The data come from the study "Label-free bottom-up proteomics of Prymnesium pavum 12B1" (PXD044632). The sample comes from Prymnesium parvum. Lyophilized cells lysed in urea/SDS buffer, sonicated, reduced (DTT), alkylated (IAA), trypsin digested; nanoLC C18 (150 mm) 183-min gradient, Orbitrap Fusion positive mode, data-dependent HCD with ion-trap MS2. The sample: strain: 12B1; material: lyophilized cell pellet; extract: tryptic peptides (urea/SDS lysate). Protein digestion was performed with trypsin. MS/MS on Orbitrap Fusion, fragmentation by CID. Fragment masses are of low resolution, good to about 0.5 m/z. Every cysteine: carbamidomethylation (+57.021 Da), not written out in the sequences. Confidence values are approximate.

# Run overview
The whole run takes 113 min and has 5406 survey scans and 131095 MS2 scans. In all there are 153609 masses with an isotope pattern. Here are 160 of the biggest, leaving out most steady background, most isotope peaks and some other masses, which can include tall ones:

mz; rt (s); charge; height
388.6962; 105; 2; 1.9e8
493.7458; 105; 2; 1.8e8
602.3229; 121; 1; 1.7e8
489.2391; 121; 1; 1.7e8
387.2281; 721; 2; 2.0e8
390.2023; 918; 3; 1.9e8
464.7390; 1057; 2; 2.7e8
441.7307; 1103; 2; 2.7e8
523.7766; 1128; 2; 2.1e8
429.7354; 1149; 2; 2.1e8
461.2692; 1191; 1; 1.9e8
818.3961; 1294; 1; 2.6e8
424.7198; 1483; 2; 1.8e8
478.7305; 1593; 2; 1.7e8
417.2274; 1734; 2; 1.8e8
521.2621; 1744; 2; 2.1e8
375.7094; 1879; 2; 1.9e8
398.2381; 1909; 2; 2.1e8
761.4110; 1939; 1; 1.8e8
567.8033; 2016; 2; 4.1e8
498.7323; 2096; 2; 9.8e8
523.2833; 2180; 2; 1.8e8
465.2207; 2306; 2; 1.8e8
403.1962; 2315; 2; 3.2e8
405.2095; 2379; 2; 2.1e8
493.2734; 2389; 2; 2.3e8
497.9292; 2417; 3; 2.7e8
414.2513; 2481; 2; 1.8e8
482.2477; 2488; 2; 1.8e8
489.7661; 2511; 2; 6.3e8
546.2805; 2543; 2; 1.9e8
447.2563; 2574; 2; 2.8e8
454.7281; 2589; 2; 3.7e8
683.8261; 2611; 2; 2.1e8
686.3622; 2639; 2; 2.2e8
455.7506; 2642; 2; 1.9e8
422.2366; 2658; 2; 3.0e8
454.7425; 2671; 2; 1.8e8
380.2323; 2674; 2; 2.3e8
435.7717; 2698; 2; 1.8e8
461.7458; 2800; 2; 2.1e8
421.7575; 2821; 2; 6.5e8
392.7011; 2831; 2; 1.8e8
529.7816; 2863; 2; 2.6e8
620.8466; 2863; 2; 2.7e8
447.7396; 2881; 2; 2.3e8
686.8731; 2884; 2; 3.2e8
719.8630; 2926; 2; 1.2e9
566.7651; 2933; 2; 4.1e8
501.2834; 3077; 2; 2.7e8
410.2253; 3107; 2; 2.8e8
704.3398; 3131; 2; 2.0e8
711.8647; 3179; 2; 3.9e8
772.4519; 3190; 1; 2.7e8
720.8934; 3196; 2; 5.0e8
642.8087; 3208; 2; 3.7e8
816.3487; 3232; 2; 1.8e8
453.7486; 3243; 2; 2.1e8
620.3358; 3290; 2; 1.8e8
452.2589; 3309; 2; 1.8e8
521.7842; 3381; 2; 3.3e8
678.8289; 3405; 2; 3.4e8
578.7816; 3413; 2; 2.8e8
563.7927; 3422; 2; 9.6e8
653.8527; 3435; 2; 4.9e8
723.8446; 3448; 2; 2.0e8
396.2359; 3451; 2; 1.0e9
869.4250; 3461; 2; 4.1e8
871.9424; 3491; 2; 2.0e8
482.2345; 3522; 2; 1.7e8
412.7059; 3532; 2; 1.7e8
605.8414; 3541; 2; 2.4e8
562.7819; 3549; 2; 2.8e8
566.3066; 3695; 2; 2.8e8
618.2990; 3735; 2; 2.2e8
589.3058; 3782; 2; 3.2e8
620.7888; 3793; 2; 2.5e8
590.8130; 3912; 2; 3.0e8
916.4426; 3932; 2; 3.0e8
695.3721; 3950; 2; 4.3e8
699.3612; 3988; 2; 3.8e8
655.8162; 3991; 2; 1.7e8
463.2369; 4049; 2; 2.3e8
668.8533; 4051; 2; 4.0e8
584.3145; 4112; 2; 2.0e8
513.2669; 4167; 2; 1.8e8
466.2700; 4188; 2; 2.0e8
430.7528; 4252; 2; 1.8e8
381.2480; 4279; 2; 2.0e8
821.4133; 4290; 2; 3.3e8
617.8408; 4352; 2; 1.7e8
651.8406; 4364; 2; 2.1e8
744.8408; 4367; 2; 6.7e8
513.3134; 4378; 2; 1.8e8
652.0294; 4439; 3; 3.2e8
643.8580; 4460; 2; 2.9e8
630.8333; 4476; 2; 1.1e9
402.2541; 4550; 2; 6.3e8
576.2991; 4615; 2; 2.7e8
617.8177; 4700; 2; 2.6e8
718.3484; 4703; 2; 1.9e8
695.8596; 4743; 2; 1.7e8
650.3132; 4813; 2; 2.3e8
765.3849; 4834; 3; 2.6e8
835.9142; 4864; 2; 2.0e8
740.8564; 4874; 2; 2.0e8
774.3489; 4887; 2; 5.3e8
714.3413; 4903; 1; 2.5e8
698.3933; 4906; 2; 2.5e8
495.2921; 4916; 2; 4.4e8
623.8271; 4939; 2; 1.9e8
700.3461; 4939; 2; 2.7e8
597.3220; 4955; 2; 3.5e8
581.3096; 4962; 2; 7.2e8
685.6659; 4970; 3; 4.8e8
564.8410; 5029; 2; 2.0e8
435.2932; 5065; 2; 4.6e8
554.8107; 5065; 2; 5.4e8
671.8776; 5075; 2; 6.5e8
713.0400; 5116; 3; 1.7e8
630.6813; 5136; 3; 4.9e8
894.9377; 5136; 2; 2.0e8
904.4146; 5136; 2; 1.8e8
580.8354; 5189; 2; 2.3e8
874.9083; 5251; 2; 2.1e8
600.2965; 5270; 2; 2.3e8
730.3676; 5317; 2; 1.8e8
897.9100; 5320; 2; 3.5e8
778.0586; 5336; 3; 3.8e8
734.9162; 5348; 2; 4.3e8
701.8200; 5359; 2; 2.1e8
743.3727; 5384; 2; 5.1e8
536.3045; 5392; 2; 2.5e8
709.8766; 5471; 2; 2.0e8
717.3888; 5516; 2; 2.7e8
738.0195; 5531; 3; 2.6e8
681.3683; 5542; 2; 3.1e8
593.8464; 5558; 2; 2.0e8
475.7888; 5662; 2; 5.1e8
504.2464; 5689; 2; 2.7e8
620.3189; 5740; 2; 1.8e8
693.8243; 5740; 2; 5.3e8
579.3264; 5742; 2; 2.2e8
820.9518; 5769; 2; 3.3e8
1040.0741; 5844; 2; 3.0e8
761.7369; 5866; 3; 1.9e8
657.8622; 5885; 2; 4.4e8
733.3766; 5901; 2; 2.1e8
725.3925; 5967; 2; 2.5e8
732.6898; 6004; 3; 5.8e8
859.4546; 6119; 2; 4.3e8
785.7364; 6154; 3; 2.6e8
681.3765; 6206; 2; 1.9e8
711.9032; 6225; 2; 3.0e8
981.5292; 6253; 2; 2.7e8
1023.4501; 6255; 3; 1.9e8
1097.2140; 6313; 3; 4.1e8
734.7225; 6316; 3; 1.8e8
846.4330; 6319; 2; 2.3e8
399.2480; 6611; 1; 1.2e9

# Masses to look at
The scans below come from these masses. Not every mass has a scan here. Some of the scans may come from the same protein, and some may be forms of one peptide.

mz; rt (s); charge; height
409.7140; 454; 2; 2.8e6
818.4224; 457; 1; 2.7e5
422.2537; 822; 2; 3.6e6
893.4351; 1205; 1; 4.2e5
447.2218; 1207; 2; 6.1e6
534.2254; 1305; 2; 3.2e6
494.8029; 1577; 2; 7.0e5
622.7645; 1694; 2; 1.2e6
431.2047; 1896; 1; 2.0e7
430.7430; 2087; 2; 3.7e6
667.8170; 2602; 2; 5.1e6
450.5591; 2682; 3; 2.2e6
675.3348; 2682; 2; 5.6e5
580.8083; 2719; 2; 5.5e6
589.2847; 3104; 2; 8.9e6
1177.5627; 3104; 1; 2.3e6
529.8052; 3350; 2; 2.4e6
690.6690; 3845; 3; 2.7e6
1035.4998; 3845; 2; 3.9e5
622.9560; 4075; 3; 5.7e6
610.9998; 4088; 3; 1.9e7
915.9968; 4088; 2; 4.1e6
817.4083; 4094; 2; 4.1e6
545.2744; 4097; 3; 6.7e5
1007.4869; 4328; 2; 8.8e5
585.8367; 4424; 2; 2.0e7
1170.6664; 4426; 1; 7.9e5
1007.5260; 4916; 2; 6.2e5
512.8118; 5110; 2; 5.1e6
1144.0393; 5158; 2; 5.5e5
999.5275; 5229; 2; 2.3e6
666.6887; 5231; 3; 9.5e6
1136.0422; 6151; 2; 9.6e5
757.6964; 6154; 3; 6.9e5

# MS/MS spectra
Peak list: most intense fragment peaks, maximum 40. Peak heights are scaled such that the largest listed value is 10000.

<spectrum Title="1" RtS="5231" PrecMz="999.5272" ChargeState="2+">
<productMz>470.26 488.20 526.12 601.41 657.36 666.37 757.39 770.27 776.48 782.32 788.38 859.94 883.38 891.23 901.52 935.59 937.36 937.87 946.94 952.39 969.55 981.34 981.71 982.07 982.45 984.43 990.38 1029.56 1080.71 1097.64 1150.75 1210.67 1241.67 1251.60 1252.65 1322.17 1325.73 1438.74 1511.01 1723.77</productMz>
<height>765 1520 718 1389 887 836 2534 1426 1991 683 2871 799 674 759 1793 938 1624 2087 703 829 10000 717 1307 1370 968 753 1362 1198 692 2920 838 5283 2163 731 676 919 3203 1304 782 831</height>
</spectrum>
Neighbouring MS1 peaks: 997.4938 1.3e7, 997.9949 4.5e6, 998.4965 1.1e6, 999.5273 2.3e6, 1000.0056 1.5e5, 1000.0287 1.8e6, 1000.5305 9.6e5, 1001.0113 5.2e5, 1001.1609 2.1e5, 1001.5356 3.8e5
Fragment annotation:
y4+	488.20
y7+ +LGV	757.39
y9+ +PD	969.55
y10+ +K	1097.64
y11+ +L	1210.67
y12+ +D	1325.73
y13+ +L	1438.74
b7+	788.38
b8+ +L	901.52
b9+ +K	1029.56
b11+ +PD	1241.67
b16+	1723.77
y4-H2O+	470.26
y10-NH3+	1080.71
b7-H2O+	770.27
b8-H2O+	883.38
precursor-H2O++	990.38
Proposed sequence: LMEGELDLKPDLGVNVQK
How sure: strong
Runners-up: -
Source protein: Uncharacterized protein (AB1Y20_000018, A0AB34K4N4)

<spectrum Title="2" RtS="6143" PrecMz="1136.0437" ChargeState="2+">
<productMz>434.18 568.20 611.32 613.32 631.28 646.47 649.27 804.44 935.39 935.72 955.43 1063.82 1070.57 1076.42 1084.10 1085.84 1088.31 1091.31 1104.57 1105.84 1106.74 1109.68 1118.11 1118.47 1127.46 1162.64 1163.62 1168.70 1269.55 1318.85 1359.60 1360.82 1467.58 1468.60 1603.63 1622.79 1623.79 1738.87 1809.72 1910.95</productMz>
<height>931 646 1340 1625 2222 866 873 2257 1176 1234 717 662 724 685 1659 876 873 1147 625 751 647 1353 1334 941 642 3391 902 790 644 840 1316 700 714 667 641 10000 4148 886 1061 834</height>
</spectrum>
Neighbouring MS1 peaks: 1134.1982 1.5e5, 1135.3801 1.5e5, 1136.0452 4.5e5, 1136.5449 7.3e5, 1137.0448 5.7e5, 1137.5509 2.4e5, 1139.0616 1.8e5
Fragment annotation:
y4+	434.18
y6+ +LV	646.47
y8+ +GT	804.44
y9+ +M	935.72
y11+ +GL	1105.84
y12+ +G	1162.64
y16+	1622.79
y19++ +TGE	955.43
b6+	649.27
b10+	1109.68
b14+	1467.58
b17+ +GTL	1738.87
b6-H2O+	631.28
b10-H2O+	1091.31
y11+ 13C	1106.74
y12+ 13C	1163.62
b14+ 13C	1468.60
y16+ 13C	1623.79
Proposed sequence: FLTTGEPM[+15.9949]SEGGLMGTLVDTAK
How sure: strong
Runners-up: -
Source protein: Uncharacterized protein (AB1Y20_000018, A0AB34K4N4)

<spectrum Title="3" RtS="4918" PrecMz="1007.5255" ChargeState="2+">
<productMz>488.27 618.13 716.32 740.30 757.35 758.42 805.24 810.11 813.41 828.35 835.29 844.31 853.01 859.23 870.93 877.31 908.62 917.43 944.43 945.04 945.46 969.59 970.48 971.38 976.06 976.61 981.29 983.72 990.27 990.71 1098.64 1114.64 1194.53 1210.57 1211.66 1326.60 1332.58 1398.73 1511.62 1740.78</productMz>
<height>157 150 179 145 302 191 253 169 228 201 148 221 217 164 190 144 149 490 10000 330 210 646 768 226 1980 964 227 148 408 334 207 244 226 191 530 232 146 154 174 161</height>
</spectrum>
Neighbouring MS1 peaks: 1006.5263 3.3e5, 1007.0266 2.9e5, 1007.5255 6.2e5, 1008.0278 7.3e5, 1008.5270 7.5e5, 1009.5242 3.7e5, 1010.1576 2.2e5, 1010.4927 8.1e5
Against scan 1, this peptide measures about 16.00 Da heavier. Shared peaks include that scan's y4+, y7+ and y9+. Shifted by that mass: that scan's b8+ to 917.43.
Fragment annotation:
y4+	488.27
y7+ +LGV	757.35
y9+ +PD	969.59
b8+	917.43
a10+	1114.64
y7+ 13C	758.42
Proposed sequence: LM[+15.9949]EGELDLKPDLGVNVQK
How sure: strong
Runners-up: -
Source protein: Uncharacterized protein (AB1Y20_000018, A0AB34K4N4)

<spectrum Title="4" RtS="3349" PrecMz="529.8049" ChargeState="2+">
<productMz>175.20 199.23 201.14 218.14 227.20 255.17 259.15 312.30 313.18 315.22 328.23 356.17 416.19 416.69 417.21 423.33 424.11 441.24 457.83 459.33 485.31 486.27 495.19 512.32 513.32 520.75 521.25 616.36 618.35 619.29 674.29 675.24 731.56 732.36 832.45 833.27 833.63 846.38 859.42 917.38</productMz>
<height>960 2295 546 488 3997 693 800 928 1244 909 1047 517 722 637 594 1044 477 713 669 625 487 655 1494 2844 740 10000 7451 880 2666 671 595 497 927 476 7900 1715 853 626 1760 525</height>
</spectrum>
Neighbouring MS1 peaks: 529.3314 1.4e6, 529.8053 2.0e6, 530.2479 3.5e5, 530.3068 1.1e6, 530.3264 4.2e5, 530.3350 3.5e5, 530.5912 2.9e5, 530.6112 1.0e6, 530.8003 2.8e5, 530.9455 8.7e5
Fragment annotation:
y2+ +AK	218.14
y3+ +P	315.22
y4+ +T	416.19
y6+ +SD	618.35
y7+ +I	731.56
y8+ +T	832.45
y8++	416.69
b2+ +LL	227.20
b3+ +T	328.23
b4+ +I	441.24
y2-NH3+	201.14
b4-H2O+	423.33
a2+	199.23
precursor-H2O++	520.75
y6+ 13C	619.29
y8+ 13C	833.27
Proposed sequence: LLTISDTPAK
How sure: very strong
Runners-up: -
Source protein: CHORD domain-containing protein (AB1Y20_005376, A0AB34J6B5)

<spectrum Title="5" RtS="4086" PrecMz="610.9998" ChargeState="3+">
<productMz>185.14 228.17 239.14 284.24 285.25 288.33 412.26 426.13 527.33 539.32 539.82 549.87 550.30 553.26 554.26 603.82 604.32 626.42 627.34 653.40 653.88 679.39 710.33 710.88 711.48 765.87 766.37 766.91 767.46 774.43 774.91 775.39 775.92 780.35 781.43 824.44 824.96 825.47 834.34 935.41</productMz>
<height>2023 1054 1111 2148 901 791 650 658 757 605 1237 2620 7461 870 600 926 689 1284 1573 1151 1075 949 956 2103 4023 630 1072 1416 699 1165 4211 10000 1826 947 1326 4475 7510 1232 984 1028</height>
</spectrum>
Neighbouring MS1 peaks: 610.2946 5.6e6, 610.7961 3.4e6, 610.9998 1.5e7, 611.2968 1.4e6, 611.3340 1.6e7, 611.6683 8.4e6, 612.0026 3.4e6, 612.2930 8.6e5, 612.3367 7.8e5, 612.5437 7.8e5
Fragment annotation:
y4+	553.26
y6+ +NI	780.35
y9++ +PTV	539.32
y10++ +K	603.82
y12++ +DV	710.33
y13++ +Q	774.43
y14++ +V	824.44
y14+++	549.87
b2+ +AL	185.14
b3+ +V	284.24
b4+ +Q	412.26
b5+ +D	527.33
b6+ +V	626.42
b8++ +KP	426.13
Proposed sequence: ALVQDVKPTVNINYEK
How sure: very strong
Runners-up: -
Source protein: Uncharacterized protein (AB1Y20_000018, A0AB34K4N4)

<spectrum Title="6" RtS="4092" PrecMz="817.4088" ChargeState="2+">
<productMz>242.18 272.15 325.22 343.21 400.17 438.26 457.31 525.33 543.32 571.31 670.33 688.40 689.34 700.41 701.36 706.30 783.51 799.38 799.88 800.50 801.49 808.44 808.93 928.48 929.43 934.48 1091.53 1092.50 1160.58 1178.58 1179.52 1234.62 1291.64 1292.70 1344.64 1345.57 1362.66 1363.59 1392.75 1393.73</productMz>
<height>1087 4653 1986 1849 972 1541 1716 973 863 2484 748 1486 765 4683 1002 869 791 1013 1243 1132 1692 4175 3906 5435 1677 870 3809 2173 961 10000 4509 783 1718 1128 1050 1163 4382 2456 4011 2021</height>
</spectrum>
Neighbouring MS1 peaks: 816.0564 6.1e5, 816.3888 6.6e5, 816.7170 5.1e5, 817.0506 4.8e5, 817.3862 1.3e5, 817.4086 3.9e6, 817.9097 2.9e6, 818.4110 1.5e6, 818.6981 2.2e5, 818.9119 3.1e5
Fragment annotation:
y2+ +PR	272.15
y3+ +Q	400.17
y4+ +G	457.31
y5+ +N	571.31
y6+ +E	700.41
y8+ +ID	928.48
y9+ +Y	1091.53
y10+ +S	1178.58
y11+ +I	1291.64
y12+ +T	1392.75
b2+ +LQ	242.18
b3+ +T	343.21
b5+ +IS	543.32
b6+ +Y	706.30
b8+ +ID	934.48
b11+ +ENG	1234.62
b12+ +Q	1362.66
b3-H2O+	325.22
b4-H2O+	438.26
b5-H2O+	525.33
b6-H2O+	688.40
b7-H2O+	801.49
b12-H2O+	1344.64
b12-NH3+	1345.57
b10-NH3+ or y10-H2O+	1160.58
precursor-H2O++	808.44
y6+ 13C	701.36
y8+ 13C	929.43
y9+ 13C	1092.50
y10+ 13C	1179.52
y11+ 13C	1292.70
b12+ 13C	1363.59
y12+ 13C	1393.73
Proposed sequence: LQTISYIDENGQPR
How sure: very strong
Runners-up: -
Source protein: Nudix hydrolase domain-containing protein (AB1Y20_016971, A0AB34IA50)

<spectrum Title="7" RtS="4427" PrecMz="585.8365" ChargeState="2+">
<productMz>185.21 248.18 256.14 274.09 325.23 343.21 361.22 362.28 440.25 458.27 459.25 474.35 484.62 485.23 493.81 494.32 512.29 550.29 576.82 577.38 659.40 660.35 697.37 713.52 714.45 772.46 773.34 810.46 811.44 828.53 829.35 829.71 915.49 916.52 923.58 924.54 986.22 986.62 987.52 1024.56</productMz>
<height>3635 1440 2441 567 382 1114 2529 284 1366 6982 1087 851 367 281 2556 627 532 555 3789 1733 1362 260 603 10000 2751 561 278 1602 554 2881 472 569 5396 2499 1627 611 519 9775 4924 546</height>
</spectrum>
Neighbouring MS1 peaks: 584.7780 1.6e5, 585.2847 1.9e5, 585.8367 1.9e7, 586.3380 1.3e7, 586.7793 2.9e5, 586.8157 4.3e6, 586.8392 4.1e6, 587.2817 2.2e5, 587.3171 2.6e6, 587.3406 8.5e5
Fragment annotation:
y2+ +TK	248.18
y3+ +I	361.22
y4+ +L	474.35
y7+ +PAA	713.52
y8+ +D	828.53
y9+ +S	915.49
y10+ +A	986.62
y10++	493.81
y11++ +L	550.29
b2+ +AL	185.21
b3+ +A	256.14
b4+ +S	343.21
b5+ +D	458.27
b8+ +PAA	697.37
b9+ +L	810.46
b10+ +I	923.58
b11+ +T	1024.56
b4-H2O+	325.23
b5-H2O+	440.25
precursor-H2O++	576.82
y3+ 13C	362.28
b5+ 13C	459.25
y7+ 13C	714.45
y8+ 13C	829.35
y9+ 13C	916.52
b10+ 13C	924.54
y10+ 13C	987.52
Proposed sequence: ALASDPAALITK
How sure: very strong
Runners-up: -
Source protein: Uncharacterized protein (AB1Y20_000018, A0AB34K4N4)

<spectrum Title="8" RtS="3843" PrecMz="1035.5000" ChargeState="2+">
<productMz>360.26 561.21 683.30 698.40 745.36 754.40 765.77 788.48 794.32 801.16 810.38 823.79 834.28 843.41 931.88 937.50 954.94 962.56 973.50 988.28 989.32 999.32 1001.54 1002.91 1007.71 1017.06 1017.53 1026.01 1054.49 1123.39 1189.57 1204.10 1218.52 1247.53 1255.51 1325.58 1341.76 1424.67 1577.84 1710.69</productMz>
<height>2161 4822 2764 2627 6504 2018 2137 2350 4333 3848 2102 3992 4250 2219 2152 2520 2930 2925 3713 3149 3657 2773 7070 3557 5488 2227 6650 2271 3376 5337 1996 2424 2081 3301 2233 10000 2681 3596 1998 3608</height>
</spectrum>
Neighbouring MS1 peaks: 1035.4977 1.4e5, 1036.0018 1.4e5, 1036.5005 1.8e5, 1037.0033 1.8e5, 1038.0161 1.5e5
Fragment annotation:
y4+	360.26
y8+	745.36
y11+ +AGD	988.28
y13+ +CV	1247.53
y16++ +RLE	823.79
b13+	1325.58
b14+ +V	1424.67
b17+ +GND	1710.69
b20++ +AAA	962.56
y9-NH3+	843.41
b16-H2O+	1577.84
Proposed sequence: VGPGNRLECVAGDVGNDAAAK
How sure: strong
Runners-up: -
Source protein: Uncharacterized protein (AB1Y20_000018, A0AB34K4N4)

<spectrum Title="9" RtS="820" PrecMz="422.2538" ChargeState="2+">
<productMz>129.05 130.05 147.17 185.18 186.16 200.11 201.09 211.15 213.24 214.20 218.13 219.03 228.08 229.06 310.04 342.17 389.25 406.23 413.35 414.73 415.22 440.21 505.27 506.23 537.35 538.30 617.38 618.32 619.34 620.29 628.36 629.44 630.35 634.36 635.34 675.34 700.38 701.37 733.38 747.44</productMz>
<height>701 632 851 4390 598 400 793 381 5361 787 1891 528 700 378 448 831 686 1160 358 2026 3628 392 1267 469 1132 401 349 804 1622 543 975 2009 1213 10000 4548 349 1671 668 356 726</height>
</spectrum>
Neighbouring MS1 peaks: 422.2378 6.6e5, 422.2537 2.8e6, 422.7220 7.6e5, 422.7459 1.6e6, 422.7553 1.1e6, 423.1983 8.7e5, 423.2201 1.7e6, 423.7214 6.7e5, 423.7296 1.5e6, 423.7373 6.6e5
Fragment annotation: nothing assigned
Proposed sequence: no confident match

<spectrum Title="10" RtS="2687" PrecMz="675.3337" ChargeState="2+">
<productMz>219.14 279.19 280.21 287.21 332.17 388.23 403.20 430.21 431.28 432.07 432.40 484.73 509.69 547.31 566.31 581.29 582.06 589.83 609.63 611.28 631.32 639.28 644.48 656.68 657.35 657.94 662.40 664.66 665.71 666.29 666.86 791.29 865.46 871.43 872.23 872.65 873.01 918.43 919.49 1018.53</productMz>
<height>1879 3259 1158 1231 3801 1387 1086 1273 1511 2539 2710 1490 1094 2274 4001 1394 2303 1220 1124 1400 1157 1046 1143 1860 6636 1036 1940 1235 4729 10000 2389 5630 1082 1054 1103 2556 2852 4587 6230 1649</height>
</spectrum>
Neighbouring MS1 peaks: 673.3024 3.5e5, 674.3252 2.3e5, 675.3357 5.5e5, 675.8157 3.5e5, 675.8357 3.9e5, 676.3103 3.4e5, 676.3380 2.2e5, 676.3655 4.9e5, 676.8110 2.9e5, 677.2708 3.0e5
Fragment annotation:
y5+	547.31
y6+ +D	662.40
y7+ +E	791.29
y8+ +K	919.49
y9+ +V	1018.53
y9++	509.69
y10++ +L	566.31
b2+ +FA	219.14
b3+ +L	332.17
b4+ +V	431.28
b8+	918.43
y2-NH3+	287.21
a4+	403.20
precursor-H2O++	666.29
Proposed sequence: FALVKEDDAGER
How sure: very strong
Runners-up: -
Source protein: Uncharacterized protein (AB1Y20_000018, A0AB34K4N4)

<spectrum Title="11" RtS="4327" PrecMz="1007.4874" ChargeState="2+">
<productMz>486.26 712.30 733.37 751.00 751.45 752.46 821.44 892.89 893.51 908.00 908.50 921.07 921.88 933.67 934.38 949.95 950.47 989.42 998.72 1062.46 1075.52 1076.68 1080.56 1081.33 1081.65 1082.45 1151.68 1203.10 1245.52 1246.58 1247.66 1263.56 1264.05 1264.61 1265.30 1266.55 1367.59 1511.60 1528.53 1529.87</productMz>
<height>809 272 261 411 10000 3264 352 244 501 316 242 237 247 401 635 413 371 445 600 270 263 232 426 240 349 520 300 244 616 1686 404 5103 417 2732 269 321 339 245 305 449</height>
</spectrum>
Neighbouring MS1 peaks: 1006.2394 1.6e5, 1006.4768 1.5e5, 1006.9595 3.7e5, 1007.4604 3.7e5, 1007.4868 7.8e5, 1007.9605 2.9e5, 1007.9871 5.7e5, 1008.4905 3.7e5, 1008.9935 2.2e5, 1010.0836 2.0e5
Fragment annotation:
y4+	486.26
y7+ +PPA	751.45
b8+	908.50
b12+	1263.56
b15+ +PPA	1528.53
y7-H2O+	733.37
b10-H2O+	1075.52
b12-H2O+	1245.52
b12-NH3+	1246.58
b15-NH3+	1511.60
precursor-H2O++	998.72
y7+ 13C	752.46
b12-NH3+ 13C	1247.66
Proposed sequence: EAYETDQANAGIPPAPEIK
How sure: weak
Runners-up: -
Source protein: NADH dehydrogenase [ubiquinone] 1 beta subcomplex subunit 7 (AB1Y20_003447, A0AB34JEK0), if the peptide is right

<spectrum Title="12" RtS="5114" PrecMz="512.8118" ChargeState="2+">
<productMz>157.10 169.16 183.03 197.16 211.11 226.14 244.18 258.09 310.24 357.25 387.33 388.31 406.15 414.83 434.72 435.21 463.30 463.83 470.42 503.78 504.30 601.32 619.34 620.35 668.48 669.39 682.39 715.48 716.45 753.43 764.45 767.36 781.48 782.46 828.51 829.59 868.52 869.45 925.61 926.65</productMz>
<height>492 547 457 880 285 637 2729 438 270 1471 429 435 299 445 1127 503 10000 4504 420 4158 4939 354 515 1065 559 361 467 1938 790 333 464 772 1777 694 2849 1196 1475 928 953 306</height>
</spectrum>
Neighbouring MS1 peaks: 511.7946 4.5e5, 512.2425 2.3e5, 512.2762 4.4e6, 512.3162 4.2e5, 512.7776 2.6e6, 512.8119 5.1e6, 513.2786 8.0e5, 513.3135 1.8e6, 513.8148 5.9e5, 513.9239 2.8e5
Fragment annotation:
y2+ +PK	244.18
y3+ +L	357.25
y4+ +L	470.42
y5+ +M	601.32
y6+ +N	715.48
y7+ +I	828.51
y7++	414.83
y8+ +P	925.61
y8++	463.30
b2+ +VP	197.16
b3+ +I	310.24
b6+ +NML	668.48
b7+ +L	781.48
y2-H2O+	226.14
b7-NH3+	764.45
a2+	169.16
a7+	753.43
precursor-H2O++	504.30
y6+ 13C	716.45
b7+ 13C	782.46
y7+ 13C	829.59
y8+ 13C	926.65
Proposed sequence: VPINMLLPK
How sure: very strong
Runners-up: -
Source protein: Nudix hydrolase domain-containing protein (AB1Y20_016971, A0AB34IA50)

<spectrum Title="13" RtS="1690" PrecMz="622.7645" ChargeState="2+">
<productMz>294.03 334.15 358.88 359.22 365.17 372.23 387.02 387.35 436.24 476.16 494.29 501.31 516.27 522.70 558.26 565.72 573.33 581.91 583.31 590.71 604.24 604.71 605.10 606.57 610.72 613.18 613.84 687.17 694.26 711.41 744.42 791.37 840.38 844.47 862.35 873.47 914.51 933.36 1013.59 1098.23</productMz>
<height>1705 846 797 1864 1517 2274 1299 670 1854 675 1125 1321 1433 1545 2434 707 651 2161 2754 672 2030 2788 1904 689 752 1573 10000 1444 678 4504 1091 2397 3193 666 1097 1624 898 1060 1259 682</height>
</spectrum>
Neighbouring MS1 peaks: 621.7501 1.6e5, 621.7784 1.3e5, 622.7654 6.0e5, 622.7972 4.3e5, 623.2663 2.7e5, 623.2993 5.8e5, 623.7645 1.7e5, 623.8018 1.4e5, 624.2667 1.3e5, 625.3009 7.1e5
Fragment annotation:
y2+ +M[+15.9949]K	294.03
y3+ +A	365.17
y4+ +A	436.24
y5+ +M[+15.9949]	583.31
y6+ +Q	711.41
y7+ +E	840.38
y8++ +F	494.29
y9++ +G	522.70
y10++ +A	558.26
y6-NH3+	694.26
b4-H2O+	387.35
b5-H2O+	516.27
b7-H2O+	791.37
b8-H2O+	862.35
b9-H2O+	933.36
precursor-H2O++	613.84
Proposed sequence: EAGFEQM[+15.9949]AAM[+15.9949]K
How sure: very strong
Runners-up: -
Source protein: Uncharacterized protein (AB1Y20_000018, A0AB34K4N4)

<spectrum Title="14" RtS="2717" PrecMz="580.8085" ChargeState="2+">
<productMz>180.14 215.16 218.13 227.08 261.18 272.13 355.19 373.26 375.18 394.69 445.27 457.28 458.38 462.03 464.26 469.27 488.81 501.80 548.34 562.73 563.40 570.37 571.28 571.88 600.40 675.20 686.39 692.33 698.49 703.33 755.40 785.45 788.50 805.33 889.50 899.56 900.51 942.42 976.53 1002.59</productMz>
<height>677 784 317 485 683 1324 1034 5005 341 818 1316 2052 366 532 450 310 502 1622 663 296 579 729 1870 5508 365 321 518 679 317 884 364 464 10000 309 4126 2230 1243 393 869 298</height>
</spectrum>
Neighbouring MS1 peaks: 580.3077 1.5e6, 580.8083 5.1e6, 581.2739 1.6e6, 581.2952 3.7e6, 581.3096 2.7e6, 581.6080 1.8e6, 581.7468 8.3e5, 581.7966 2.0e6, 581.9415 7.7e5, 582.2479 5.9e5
Fragment annotation:
y4+	464.26
y5+ +V	563.40
y6+ +E	692.33
y7+ +L	805.33
y9+ +NG	976.53
y9++	488.81
b5+	469.27
y6-NH3+	675.20
y7-NH3+	788.50
a6+	570.37
precursor-H2O++	571.88
Proposed sequence: LANGLEVTDTK
How sure: very strong
Runners-up: -
Source protein: peptidylprolyl isomerase (AB1Y20_016014, A0AB34K062)

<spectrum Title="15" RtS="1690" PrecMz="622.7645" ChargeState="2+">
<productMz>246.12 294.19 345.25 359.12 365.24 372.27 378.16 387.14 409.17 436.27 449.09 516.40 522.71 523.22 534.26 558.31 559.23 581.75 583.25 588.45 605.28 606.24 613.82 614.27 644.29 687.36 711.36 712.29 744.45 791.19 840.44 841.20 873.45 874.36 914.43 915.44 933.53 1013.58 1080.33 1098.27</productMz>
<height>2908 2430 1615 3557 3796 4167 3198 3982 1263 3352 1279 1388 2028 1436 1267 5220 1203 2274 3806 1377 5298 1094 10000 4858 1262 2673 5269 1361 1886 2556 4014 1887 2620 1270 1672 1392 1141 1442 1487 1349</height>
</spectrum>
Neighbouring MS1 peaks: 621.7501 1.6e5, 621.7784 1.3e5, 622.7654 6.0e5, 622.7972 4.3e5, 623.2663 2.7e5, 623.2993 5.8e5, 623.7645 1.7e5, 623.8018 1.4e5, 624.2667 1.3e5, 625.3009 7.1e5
The same precursor as scan 13 and at about the same time. The peaks in common include scan 13's y2+, y3+, y4+, y5+, y6+, y7+, y9++ and y10++.
Fragment annotation:
y2+ +M[+15.9949]K	294.19
y3+ +A	365.24
y4+ +A	436.27
y5+ +M[+15.9949]	583.25
y6+ +Q	711.36
y7+ +E	840.44
y9++ +GF	522.71
y10++ +A	558.31
b5+	534.26
b4-H2O+	387.14
b6-H2O+	644.29
precursor-H2O++	613.82
y6+ 13C	712.29
Proposed sequence: EAGFEQM[+15.9949]AAM[+15.9949]K
How sure: very strong
Runners-up: -
Source protein: Uncharacterized protein (AB1Y20_000018, A0AB34K4N4)

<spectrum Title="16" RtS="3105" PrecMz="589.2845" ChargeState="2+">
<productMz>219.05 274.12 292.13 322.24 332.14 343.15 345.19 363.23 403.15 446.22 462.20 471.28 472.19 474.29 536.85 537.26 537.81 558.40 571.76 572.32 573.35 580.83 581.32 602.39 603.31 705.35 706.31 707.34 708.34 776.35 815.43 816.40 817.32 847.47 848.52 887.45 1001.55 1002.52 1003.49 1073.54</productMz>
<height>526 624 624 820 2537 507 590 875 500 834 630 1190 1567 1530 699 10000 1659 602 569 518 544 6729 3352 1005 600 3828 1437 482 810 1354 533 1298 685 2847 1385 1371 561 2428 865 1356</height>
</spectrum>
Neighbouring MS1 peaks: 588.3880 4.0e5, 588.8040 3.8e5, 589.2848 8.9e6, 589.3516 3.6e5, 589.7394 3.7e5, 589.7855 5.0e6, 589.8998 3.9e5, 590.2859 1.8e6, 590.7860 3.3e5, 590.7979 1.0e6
Fragment annotation:
y3+ +DAS	292.13
y4+ +A	363.23
y5+ +V	462.20
b4+	343.15
b6+ +GA	471.28
b7+ +S	558.40
b10+ +GTV	815.43
y3-H2O+	274.12
y4-H2O+	345.19
y7-H2O+	602.39
Proposed sequence: TGLAGASGTVADAS
How sure: very strong
Runners-up: -
Source protein: Uncharacterized protein (AB1Y20_000018, A0AB34K4N4)

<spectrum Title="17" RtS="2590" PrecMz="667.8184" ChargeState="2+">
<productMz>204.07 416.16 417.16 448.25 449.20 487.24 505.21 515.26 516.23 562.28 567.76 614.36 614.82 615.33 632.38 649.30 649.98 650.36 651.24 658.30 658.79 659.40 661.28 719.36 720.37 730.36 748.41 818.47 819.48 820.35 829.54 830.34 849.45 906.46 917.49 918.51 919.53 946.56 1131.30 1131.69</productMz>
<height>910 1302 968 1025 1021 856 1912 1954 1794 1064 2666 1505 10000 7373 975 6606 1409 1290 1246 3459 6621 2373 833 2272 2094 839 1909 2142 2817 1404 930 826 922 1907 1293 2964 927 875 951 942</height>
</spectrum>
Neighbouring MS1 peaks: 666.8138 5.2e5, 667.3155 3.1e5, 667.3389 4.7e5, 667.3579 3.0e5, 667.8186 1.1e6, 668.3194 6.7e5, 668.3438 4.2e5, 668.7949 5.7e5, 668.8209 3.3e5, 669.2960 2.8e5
Fragment annotation:
y2+ +GK	204.07
y4+ +MI	448.25
y5+ +N	562.28
y6+ +S	649.30
y7+ +V	748.41
y8+ +T	849.45
y9+ +G	906.46
y11++ +NN	567.76
b11+	1131.30
y7-H2O+	730.36
y12++ or y6-NH3+	632.38
precursor-H2O++	658.79
Proposed sequence: AENNGTVSNMIGK
How sure: very strong
Runners-up: -
Source protein: Large ribosomal subunit protein uL1c (AB1Y20_020606, A0AB34JXP4)

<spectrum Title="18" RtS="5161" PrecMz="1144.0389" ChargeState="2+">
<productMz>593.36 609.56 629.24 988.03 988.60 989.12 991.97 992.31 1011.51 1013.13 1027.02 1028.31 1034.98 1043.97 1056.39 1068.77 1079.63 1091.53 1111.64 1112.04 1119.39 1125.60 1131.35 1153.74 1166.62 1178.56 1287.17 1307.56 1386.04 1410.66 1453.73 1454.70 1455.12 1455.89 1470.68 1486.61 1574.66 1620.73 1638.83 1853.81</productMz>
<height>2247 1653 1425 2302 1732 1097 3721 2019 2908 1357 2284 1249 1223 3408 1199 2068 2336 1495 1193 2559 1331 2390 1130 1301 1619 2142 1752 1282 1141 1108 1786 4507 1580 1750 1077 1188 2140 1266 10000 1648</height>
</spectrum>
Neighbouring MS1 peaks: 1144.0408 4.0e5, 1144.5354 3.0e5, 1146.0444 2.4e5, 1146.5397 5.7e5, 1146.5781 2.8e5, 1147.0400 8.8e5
Fragment annotation:
y12+	1178.56
y13+ +E	1307.56
y16+ +PM[+15.9949]S	1638.83
b11+	1166.62
b18+	1853.81
y6-NH3+	629.24
y16-H2O+	1620.73
b10-H2O+	1091.53
Proposed sequence: FLTTGEPM[+15.9949]SEGGLM[+15.9949]GTLVDTAK
How sure: weak
Runners-up: -
Source protein: Uncharacterized protein (AB1Y20_000018, A0AB34K4N4), if the peptide is right

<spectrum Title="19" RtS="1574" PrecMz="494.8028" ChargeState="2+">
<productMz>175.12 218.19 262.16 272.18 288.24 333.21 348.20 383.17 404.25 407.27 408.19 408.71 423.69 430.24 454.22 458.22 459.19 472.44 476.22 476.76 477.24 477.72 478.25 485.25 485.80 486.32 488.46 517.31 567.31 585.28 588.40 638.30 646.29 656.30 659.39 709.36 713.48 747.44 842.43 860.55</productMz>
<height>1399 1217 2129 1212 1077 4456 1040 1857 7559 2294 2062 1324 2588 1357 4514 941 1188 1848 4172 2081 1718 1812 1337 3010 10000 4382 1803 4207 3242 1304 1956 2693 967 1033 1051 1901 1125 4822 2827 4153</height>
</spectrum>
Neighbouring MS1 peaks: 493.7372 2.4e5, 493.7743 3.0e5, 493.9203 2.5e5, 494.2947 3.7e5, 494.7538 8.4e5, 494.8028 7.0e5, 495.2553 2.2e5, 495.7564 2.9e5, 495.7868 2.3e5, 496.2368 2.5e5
Fragment annotation:
y6+	646.29
y7+ +T	747.44
y8+ +L	860.55
b4+	430.24
b7+ +VIA	713.48
b8+ +E	842.43
precursor-H2O++	485.80
Proposed sequence: KLTSVIAEK
How sure: very strong
Runners-up: -
Source protein: Nudix hydrolase domain-containing protein (AB1Y20_016971, A0AB34IA50)

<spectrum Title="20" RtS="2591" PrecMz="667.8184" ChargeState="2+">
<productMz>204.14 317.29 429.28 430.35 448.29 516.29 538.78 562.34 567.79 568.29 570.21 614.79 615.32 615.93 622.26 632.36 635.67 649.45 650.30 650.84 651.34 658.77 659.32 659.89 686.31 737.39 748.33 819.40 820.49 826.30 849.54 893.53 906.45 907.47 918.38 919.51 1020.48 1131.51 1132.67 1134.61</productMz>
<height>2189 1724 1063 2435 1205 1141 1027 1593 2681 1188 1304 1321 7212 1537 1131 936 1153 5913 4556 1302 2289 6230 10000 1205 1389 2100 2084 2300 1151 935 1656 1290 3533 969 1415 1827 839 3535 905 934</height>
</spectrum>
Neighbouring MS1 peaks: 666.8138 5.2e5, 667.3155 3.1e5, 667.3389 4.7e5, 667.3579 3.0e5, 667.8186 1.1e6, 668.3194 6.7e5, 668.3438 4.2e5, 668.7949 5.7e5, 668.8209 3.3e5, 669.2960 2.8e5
The same precursor as scan 17 and at about the same time. Recurring here: that scan's y2+, y4+, y5+, y6+, y7+, y8+, y9+ and y11++.
Fragment annotation:
y2+ +GK	204.14
y3+ +I	317.29
y4+ +M	448.29
y5+ +N	562.34
y6+ +S	649.45
y7+ +V	748.33
y8+ +T	849.54
y9+ +G	906.45
y10+ +N	1020.48
y11+ +N	1134.61
y11++	567.79
b4+	429.28
b7+ +GTV	686.31
b11+	1131.51
y4-H2O+	430.35
b6-NH3+	570.21
y12++ or y6-NH3+	632.36
precursor-H2O++	658.77
y9+ 13C	907.47
b11+ 13C	1132.67
Proposed sequence: AENNGTVSNMIGK
How sure: very strong
Runners-up: -
Source protein: Large ribosomal subunit protein uL1c (AB1Y20_020606, A0AB34JXP4)

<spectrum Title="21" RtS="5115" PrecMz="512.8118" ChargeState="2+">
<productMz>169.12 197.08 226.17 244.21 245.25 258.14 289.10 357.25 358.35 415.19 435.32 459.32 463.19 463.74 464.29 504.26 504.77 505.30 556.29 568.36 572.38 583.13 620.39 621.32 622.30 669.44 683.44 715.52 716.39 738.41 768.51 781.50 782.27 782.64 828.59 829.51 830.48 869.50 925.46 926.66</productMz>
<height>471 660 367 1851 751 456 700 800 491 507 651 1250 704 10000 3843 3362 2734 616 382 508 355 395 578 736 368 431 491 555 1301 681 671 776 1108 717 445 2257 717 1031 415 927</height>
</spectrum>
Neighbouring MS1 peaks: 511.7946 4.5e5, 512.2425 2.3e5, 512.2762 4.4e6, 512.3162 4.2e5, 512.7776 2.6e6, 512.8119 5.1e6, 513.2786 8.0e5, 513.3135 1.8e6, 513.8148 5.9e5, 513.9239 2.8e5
The same precursor as scan 12 and at about the same time. The peaks in common include scan 12's b2+, b7+, y2+, y3+, y6+, y7+, y8+ and y8++.
Fragment annotation:
y2+ +PK	244.21
y3+ +L	357.25
y6+ +NML	715.52
y7+ +I	828.59
y8+ +P	925.46
y8++	463.74
b2+ +VP	197.08
b7+	781.50
y2-H2O+	226.17
a2+	169.12
precursor-H2O++	504.26
precursor-NH3++	504.77
Proposed sequence: VPINMLLPK
How sure: very strong
Runners-up: -
Source protein: Nudix hydrolase domain-containing protein (AB1Y20_016971, A0AB34IA50)

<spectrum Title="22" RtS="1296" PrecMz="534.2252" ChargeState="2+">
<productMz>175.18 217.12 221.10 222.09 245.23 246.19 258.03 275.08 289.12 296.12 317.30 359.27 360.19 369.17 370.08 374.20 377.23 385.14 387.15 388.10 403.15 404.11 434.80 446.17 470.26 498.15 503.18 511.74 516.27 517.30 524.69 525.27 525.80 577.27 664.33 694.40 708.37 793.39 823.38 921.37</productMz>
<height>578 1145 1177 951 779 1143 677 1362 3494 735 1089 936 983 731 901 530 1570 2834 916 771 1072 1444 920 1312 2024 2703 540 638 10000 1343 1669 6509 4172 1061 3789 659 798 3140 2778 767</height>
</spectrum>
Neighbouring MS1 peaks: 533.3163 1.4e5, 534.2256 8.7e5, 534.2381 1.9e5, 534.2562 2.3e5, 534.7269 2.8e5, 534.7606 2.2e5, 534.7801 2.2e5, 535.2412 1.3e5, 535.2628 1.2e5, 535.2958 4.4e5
Fragment annotation:
y2+ +VK	246.19
y3+ +A	317.30
y4+ +E	446.17
y5+ +M	577.27
y5++	289.12
y6+ +S	664.33
y7+ +E	793.39
b2+ +CN	275.08
b3+ +E	404.11
b8+	921.37
b2-NH3+	258.03
b3-NH3+	387.15
precursor-H2O++	525.27
Proposed sequence: CNESMEAVK
How sure: very strong
Runners-up: -
Source protein: Uncharacterized protein (AB1Y20_000018, A0AB34K4N4)

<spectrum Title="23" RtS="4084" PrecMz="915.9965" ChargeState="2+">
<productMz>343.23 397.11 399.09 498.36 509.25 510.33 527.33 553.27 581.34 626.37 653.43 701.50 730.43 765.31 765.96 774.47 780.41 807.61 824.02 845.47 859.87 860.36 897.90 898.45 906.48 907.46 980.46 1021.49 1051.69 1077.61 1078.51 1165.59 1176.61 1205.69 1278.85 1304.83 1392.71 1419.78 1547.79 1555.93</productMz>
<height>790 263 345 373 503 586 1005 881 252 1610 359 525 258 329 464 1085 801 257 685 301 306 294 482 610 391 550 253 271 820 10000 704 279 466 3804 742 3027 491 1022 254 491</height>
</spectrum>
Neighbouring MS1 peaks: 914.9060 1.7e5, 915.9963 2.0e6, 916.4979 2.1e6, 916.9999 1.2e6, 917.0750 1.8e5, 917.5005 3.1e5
The same neutral mass as scan 5, at another charge and at about the same time. Shared peaks include that scan's b5+, b6+, y4+, y6+, y13++ and y14++.
Fragment annotation:
y4+	553.27
y6+ +NI	780.41
y8+ +TV	980.46
y9+ +P	1077.61
y10+ +K	1205.69
y11+ +V	1304.83
y12+ +D	1419.78
y13+ +Q	1547.79
y13++	774.47
y14++ +V	824.02
b5+	527.33
b6+ +V	626.37
b10+	1051.69
b11+ +N	1165.59
b12+ +I	1278.85
b13+ +N	1392.71
b14+ +Y	1555.93
y12-H2O++	701.50
b5-H2O+	509.25
b5-NH3+	510.33
y9+ 13C	1078.51
Proposed sequence: ALVQDVKPTVNINYEK
How sure: very strong
Runners-up: -
Source protein: Uncharacterized protein (AB1Y20_000018, A0AB34K4N4)

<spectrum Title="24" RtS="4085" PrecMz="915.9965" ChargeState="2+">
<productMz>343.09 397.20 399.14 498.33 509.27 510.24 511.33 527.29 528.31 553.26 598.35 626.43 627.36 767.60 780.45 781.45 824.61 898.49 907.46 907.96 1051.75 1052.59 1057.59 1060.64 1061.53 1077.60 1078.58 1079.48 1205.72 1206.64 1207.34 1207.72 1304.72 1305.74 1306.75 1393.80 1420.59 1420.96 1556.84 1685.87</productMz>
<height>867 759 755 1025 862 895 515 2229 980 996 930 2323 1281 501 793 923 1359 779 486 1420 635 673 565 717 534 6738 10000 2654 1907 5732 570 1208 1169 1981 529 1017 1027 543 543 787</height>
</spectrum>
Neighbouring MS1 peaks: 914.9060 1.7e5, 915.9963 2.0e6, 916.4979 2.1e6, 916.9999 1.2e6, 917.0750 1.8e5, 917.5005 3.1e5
Same precursor as scan 23 and at about the same time. The peaks in common include scan 23's b5+, b6+, b10+, y4+, y6+, y9+, y10+ and y11+.
Fragment annotation:
y4+	553.26
y6+ +NI	780.45
y9+ +PTV	1077.60
y10+ +K	1205.72
y11+ +V	1304.72
b5+	527.29
b6+ +V	626.43
b10+	1051.75
y9-NH3+	1060.64
b5-H2O+	509.27
b5-NH3+	510.24
a6+	598.35
precursor-NH3++	907.96
b5+ 13C	528.31
y9-NH3+ 13C	1061.53
Proposed sequence: ALVQDVKPTVNINYEK
How sure: strong
Runners-up: -
Source protein: Uncharacterized protein (AB1Y20_000018, A0AB34K4N4)

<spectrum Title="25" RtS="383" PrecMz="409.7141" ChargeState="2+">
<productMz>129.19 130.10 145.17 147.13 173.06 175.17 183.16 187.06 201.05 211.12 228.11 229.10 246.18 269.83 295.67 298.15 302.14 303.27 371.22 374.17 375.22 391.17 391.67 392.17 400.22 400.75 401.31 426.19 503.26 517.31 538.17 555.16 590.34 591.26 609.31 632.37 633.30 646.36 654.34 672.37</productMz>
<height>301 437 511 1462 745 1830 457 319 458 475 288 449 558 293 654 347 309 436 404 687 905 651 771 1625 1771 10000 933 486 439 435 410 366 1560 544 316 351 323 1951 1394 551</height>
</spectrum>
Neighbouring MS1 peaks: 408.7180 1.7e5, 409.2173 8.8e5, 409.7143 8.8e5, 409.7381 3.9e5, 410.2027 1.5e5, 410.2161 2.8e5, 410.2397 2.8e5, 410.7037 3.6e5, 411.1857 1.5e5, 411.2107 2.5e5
Fragment annotation:
y1+ +K	147.13
y2+ +V	246.18
y3+ +E	375.22
y4+ +Q	503.26
y5+ +S	590.34
y5++	295.67
b2+ +EV	229.10
y1-H2O+	129.19
y1-NH3+	130.10
b2-H2O+	211.12
b3-H2O+	298.15
b4-H2O+	426.19
b5-H2O+	555.16
b6-H2O+	654.34
a2+	201.05
precursor-H2O++	400.75
y5+ 13C	591.26
Proposed sequence: EVSQEVK
How sure: strong
Runners-up: -
Source protein: Uncharacterized protein (AB1Y20_000018, A0AB34K4N4)

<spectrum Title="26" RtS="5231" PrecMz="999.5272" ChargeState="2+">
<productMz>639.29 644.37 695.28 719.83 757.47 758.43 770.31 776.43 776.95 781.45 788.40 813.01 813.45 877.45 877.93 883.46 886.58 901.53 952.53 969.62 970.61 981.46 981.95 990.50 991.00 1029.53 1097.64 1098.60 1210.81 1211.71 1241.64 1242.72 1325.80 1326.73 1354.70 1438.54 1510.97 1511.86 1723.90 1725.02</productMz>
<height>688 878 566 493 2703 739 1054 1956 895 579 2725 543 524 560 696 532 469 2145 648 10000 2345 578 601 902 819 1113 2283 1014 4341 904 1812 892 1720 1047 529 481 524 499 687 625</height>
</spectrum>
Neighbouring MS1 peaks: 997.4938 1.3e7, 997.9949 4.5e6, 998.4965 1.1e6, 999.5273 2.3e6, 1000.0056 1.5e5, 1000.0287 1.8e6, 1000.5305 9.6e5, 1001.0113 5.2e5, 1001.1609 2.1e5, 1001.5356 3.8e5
Same precursor as scan 1 and at about the same time. Shared peaks include that scan's b9+, b11+, b16+, y7+, y9+, y10+, y11+ and y12+.
Fragment annotation:
y6+	644.37
y7+ +L	757.47
y9+ +PD	969.62
y10+ +K	1097.64
y11+ +L	1210.81
y12+ +D	1325.80
y13++ +L	719.83
y16++ +EGE	877.45
b7+	788.40
b8+ +L	901.53
b9+ +K	1029.53
b11+ +PD	1241.64
b12+ +L	1354.70
b14+ +GV	1510.97
b16+ +NV	1723.90
y9-NH3+	952.53
b7-H2O+	770.31
b8-H2O+	883.46
precursor-H2O++	990.50
y7+ 13C	758.43
y9+ 13C	970.61
y10+ 13C	1098.60
y11+ 13C	1211.71
b11+ 13C	1242.72
y12+ 13C	1326.73
b14+ 13C	1511.86
b16+ 13C	1725.02
Proposed sequence: LMEGELDLKPDLGVNVQK
How sure: very strong
Runners-up: -
Source protein: Uncharacterized protein (AB1Y20_000018, A0AB34K4N4)

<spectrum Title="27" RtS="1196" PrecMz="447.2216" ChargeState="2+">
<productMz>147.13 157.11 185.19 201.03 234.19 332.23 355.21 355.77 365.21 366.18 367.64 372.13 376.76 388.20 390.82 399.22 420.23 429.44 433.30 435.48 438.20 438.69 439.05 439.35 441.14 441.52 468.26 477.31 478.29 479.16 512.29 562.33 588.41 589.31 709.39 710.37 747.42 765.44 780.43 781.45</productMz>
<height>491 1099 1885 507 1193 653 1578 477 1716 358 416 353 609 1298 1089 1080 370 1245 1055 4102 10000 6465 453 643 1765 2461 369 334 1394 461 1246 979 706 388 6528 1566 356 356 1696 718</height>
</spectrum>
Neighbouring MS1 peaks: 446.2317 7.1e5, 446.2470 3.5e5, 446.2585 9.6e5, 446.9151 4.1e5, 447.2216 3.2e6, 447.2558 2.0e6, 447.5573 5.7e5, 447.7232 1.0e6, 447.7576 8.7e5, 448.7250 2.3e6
Fragment annotation:
y1+ +K	147.13
y2+ +S	234.19
y3+ +M	365.21
y4+ +L	478.29
y7+ +SAE	765.44
b4-NH3+	399.22
b5-NH3+	512.29
a4+	388.20
precursor-H2O++	438.20
y3+ 13C	366.18
y4+ 13C	479.16
Proposed sequence: QSAELMSK
How sure: very strong
Runners-up: -
Source protein: Uncharacterized protein (AB1Y20_000018, A0AB34K4N4)

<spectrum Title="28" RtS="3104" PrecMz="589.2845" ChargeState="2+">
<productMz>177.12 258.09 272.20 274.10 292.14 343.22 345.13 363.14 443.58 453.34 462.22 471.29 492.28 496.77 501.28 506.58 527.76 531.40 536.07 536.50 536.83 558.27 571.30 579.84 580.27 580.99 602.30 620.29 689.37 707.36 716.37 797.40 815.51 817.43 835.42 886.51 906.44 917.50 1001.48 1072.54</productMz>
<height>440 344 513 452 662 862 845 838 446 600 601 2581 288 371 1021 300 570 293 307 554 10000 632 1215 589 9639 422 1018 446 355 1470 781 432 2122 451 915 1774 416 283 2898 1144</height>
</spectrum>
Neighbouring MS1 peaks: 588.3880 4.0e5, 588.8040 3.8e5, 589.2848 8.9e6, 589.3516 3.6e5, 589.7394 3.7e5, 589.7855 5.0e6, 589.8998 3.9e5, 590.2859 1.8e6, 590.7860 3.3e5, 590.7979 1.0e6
Same precursor as scan 16 and at about the same time. The peaks in common include that scan's b4+, b6+, b7+, b10+, y3+, y4+ and y5+.
Fragment annotation:
y2+ +AS	177.12
y3+ +D	292.14
y4+ +A	363.14
y5+ +V	462.22
y7+ +GT	620.29
y8+ +S	707.36
y10+ +GA	835.42
y11+ +A	906.44
b3+ +TGL	272.20
b4+ +A	343.22
b6+ +GA	471.29
b7+ +S	558.27
b9+ +GT	716.37
b10+ +V	815.51
b11+ +A	886.51
b12+ +D	1001.48
b13+ +A	1072.54
y3-H2O+	274.10
y4-H2O+	345.13
y7-H2O+	602.30
y8-H2O+	689.37
y10-H2O+	817.43
b6-H2O+	453.34
b10-H2O+	797.40
precursor-H2O++	580.27
Proposed sequence: TGLAGASGTVADAS
How sure: very strong
Runners-up: -
Source protein: Uncharacterized protein (AB1Y20_000018, A0AB34K4N4)

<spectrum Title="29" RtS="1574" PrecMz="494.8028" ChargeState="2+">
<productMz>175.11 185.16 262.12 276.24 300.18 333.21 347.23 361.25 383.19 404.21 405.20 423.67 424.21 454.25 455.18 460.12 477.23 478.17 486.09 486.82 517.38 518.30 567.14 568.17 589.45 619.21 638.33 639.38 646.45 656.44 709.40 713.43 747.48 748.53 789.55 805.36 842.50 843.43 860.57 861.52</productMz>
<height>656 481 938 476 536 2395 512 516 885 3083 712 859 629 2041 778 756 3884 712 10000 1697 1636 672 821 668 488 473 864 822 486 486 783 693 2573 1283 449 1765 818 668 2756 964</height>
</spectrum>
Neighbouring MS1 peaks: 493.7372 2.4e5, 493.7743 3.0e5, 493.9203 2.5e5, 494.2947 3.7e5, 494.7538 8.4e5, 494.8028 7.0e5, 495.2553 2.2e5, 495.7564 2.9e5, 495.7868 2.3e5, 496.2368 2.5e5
The same precursor as scan 19 and at about the same time. Recurring here: that scan's b7+, b8+, y6+, y7+ and y8+.
Fragment annotation:
y2+ +EK	276.24
y3+ +A	347.23
y6+ +SVI	646.45
y7+ +T	747.48
y8+ +L	860.57
b7+	713.43
b8+ +E	842.50
precursor-H2O++	486.09
y7+ 13C	748.53
y8+ 13C	861.52
Proposed sequence: KLTSVIAEK
How sure: very strong
Runners-up: -
Source protein: Nudix hydrolase domain-containing protein (AB1Y20_016971, A0AB34IA50)

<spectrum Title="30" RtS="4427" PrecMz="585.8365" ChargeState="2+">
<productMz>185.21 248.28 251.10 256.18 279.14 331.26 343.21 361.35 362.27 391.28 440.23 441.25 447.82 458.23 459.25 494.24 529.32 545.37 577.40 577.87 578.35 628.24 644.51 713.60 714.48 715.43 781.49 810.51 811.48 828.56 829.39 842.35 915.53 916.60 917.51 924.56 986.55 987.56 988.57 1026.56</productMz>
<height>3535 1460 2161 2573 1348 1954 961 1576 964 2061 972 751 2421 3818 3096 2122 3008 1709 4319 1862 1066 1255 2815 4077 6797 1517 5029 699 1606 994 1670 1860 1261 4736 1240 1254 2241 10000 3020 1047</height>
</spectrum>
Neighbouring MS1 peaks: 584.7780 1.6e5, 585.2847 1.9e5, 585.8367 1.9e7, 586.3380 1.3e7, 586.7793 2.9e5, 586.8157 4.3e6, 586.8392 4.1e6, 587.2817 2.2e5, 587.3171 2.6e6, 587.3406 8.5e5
The same precursor as scan 7 and at about the same time. Shared peaks include that scan's b5+, y2+, y3+, y7+, y8+, y9+, y10+ and y10++.
Fragment annotation:
y2+ +TK	248.28
y3+ +I	361.35
y5+ +AL	545.37
y7+ +PA	713.60
y8+ +D	828.56
y9+ +S	915.53
y10+ +A	986.55
y10++	494.24
b2+ +AL	185.21
b3+ +A	256.18
b4+ +S	343.21
b5+ +D	458.23
y8-NH3+	811.48
b5-H2O+	440.23
Proposed sequence: ALASDPAALITK
How sure: very strong
Runners-up: -
Source protein: Uncharacterized protein (AB1Y20_000018, A0AB34K4N4)

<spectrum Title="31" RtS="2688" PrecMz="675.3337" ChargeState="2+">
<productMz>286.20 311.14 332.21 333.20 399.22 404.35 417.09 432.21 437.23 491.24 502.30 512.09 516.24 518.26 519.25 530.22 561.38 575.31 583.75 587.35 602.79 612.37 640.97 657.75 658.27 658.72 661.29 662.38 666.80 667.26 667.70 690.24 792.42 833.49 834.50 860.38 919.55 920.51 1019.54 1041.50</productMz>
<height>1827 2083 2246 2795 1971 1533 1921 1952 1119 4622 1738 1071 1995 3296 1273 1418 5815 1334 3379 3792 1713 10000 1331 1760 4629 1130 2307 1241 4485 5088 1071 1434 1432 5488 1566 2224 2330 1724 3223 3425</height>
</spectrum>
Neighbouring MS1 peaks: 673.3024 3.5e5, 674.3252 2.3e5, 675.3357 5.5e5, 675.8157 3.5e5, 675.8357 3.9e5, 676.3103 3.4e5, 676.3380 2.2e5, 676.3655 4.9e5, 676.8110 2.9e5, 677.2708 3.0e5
Fragment annotation:
y4+	432.21
y8+	919.55
b3+ +FAL	332.21
y2-H2O+	286.20
y5-NH3+	530.22
precursor-H2O++	666.80
precursor-NH3++	667.26
y8+ 13C	920.51
Proposed sequence: FALVKEDDAGER
How sure: strong
Runners-up: -
Source protein: Uncharacterized protein (AB1Y20_000018, A0AB34K4N4)

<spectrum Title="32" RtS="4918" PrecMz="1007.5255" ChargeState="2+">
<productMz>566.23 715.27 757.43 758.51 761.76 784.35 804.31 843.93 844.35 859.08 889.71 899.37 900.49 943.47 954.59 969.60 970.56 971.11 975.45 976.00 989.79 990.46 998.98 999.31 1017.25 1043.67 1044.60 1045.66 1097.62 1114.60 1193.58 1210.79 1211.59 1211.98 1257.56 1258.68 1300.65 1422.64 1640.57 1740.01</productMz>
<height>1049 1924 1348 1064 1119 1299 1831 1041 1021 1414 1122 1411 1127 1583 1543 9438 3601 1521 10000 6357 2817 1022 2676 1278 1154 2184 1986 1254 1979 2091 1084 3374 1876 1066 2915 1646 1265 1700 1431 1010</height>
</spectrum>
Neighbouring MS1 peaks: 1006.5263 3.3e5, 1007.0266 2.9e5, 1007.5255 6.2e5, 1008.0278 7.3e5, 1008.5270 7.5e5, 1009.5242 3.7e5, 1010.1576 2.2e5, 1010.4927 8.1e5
Against scan 1, the neutral mass is about 16.00 Da heavier. Recurring here: that scan's y7+, y9+, y10+ and y11+. Moved by the same mass: that scan's b7+ to 804.31, b11+ to 1257.56, b16+ to 1740.01.
Fragment annotation:
y7+	757.43
y9+ +PD	969.60
y10+ +K	1097.62
y11+ +L	1210.79
y14++ +ELD	784.35
b7+	804.31
b11+	1257.56
b16+	1740.01
y11-NH3+	1193.58
b8-H2O+	899.37
a10+	1114.60
y9+ 13C	970.56
y11+ 13C	1211.59
b11+ 13C	1258.68
Proposed sequence: LM[+15.9949]EGELDLKPDLGVNVQK
How sure: strong
Runners-up: -
Source protein: Uncharacterized protein (AB1Y20_000018, A0AB34K4N4)

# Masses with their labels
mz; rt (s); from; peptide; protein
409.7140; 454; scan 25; EVSQEVK; Uncharacterized protein (A0AB34K4N4)
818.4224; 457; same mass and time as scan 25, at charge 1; EVSQEVK; Uncharacterized protein (A0AB34K4N4)
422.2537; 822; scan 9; unassigned; -
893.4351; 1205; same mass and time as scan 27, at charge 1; QSAELMSK; Uncharacterized protein (A0AB34K4N4)
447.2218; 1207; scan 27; QSAELMSK; Uncharacterized protein (A0AB34K4N4)
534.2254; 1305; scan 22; CNESMEAVK; Uncharacterized protein (A0AB34K4N4)
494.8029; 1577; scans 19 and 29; KLTSVIAEK; Nudix hydrolase domain-containing protein (A0AB34IA50)
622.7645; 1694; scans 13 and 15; EAGFEQM[+15.9949]AAM[+15.9949]K; Uncharacterized protein (A0AB34K4N4)
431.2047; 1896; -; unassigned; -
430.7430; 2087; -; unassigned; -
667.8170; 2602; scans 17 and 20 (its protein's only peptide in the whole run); AENNGTVSNMIGK; Large ribosomal subunit protein uL1c (A0AB34JXP4) (rests on one peptide)
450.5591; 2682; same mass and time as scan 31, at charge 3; FALVKEDDAGER; Uncharacterized protein (A0AB34K4N4)
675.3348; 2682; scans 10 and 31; FALVKEDDAGER; Uncharacterized protein (A0AB34K4N4)
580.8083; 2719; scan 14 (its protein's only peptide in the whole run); LANGLEVTDTK; peptidylprolyl isomerase (A0AB34K062) (rests on one peptide)
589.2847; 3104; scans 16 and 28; TGLAGASGTVADAS; Uncharacterized protein (A0AB34K4N4)
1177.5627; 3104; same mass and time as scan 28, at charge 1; TGLAGASGTVADAS; Uncharacterized protein (A0AB34K4N4)
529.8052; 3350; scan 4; LLTISDTPAK; CHORD domain-containing protein (A0AB34J6B5)
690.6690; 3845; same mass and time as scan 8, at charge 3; VGPGNRLECVAGDVGNDAAAK; Uncharacterized protein (A0AB34K4N4)
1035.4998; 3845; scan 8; VGPGNRLECVAGDVGNDAAAK; Uncharacterized protein (A0AB34K4N4)
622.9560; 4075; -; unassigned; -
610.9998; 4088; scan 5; ALVQDVKPTVNINYEK; Uncharacterized protein (A0AB34K4N4)
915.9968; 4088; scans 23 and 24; ALVQDVKPTVNINYEK; Uncharacterized protein (A0AB34K4N4)
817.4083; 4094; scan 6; LQTISYIDENGQPR; Nudix hydrolase domain-containing protein (A0AB34IA50)
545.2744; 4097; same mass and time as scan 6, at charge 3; LQTISYIDENGQPR; Nudix hydrolase domain-containing protein (A0AB34IA50)
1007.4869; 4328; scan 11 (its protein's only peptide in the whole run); EAYETDQANAGIPPAPEIK (uncertain); NADH dehydrogenase [ubiquinone] 1 beta subcomplex subunit 7 (A0AB34JEK0), if the peptide is right (rests on one peptide)
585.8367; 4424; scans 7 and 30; ALASDPAALITK; Uncharacterized protein (A0AB34K4N4)
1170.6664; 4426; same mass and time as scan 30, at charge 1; ALASDPAALITK; Uncharacterized protein (A0AB34K4N4)
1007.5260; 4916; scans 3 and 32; LM[+15.9949]EGELDLKPDLGVNVQK; Uncharacterized protein (A0AB34K4N4)
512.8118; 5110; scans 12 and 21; VPINMLLPK; Nudix hydrolase domain-containing protein (A0AB34IA50)
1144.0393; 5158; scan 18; FLTTGEPM[+15.9949]SEGGLM[+15.9949]GTLVDTAK (uncertain); Uncharacterized protein (A0AB34K4N4), if the peptide is right
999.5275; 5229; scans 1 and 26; LMEGELDLKPDLGVNVQK; Uncharacterized protein (A0AB34K4N4)
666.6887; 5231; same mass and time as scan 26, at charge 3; LMEGELDLKPDLGVNVQK; Uncharacterized protein (A0AB34K4N4)
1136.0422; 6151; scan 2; FLTTGEPM[+15.9949]SEGGLMGTLVDTAK; Uncharacterized protein (A0AB34K4N4)
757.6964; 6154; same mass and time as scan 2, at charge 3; FLTTGEPM[+15.9949]SEGGLMGTLVDTAK; Uncharacterized protein (A0AB34K4N4)

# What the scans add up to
- Scans 1, 2, 3, 5, 7, 8, 10, 13, 15, 16, 22, 23, 24, 25, 26, 27, 28, 30, 31 and 32: 11 peptides of Uncharacterized protein (AB1Y20_000018, A0AB34K4N4). These scans cover residues 88-99, 157-177, 223-256, 277-327, 330-340 and 368-388 of its 388 residues. Scan 18 may belong here too.
- Scans 6, 12, 19, 21 and 29: 3 peptides of Nudix hydrolase domain-containing protein (AB1Y20_016971, A0AB34IA50). These scans cover residues 65-78, 210-218 and 246-254 of its 254 residues.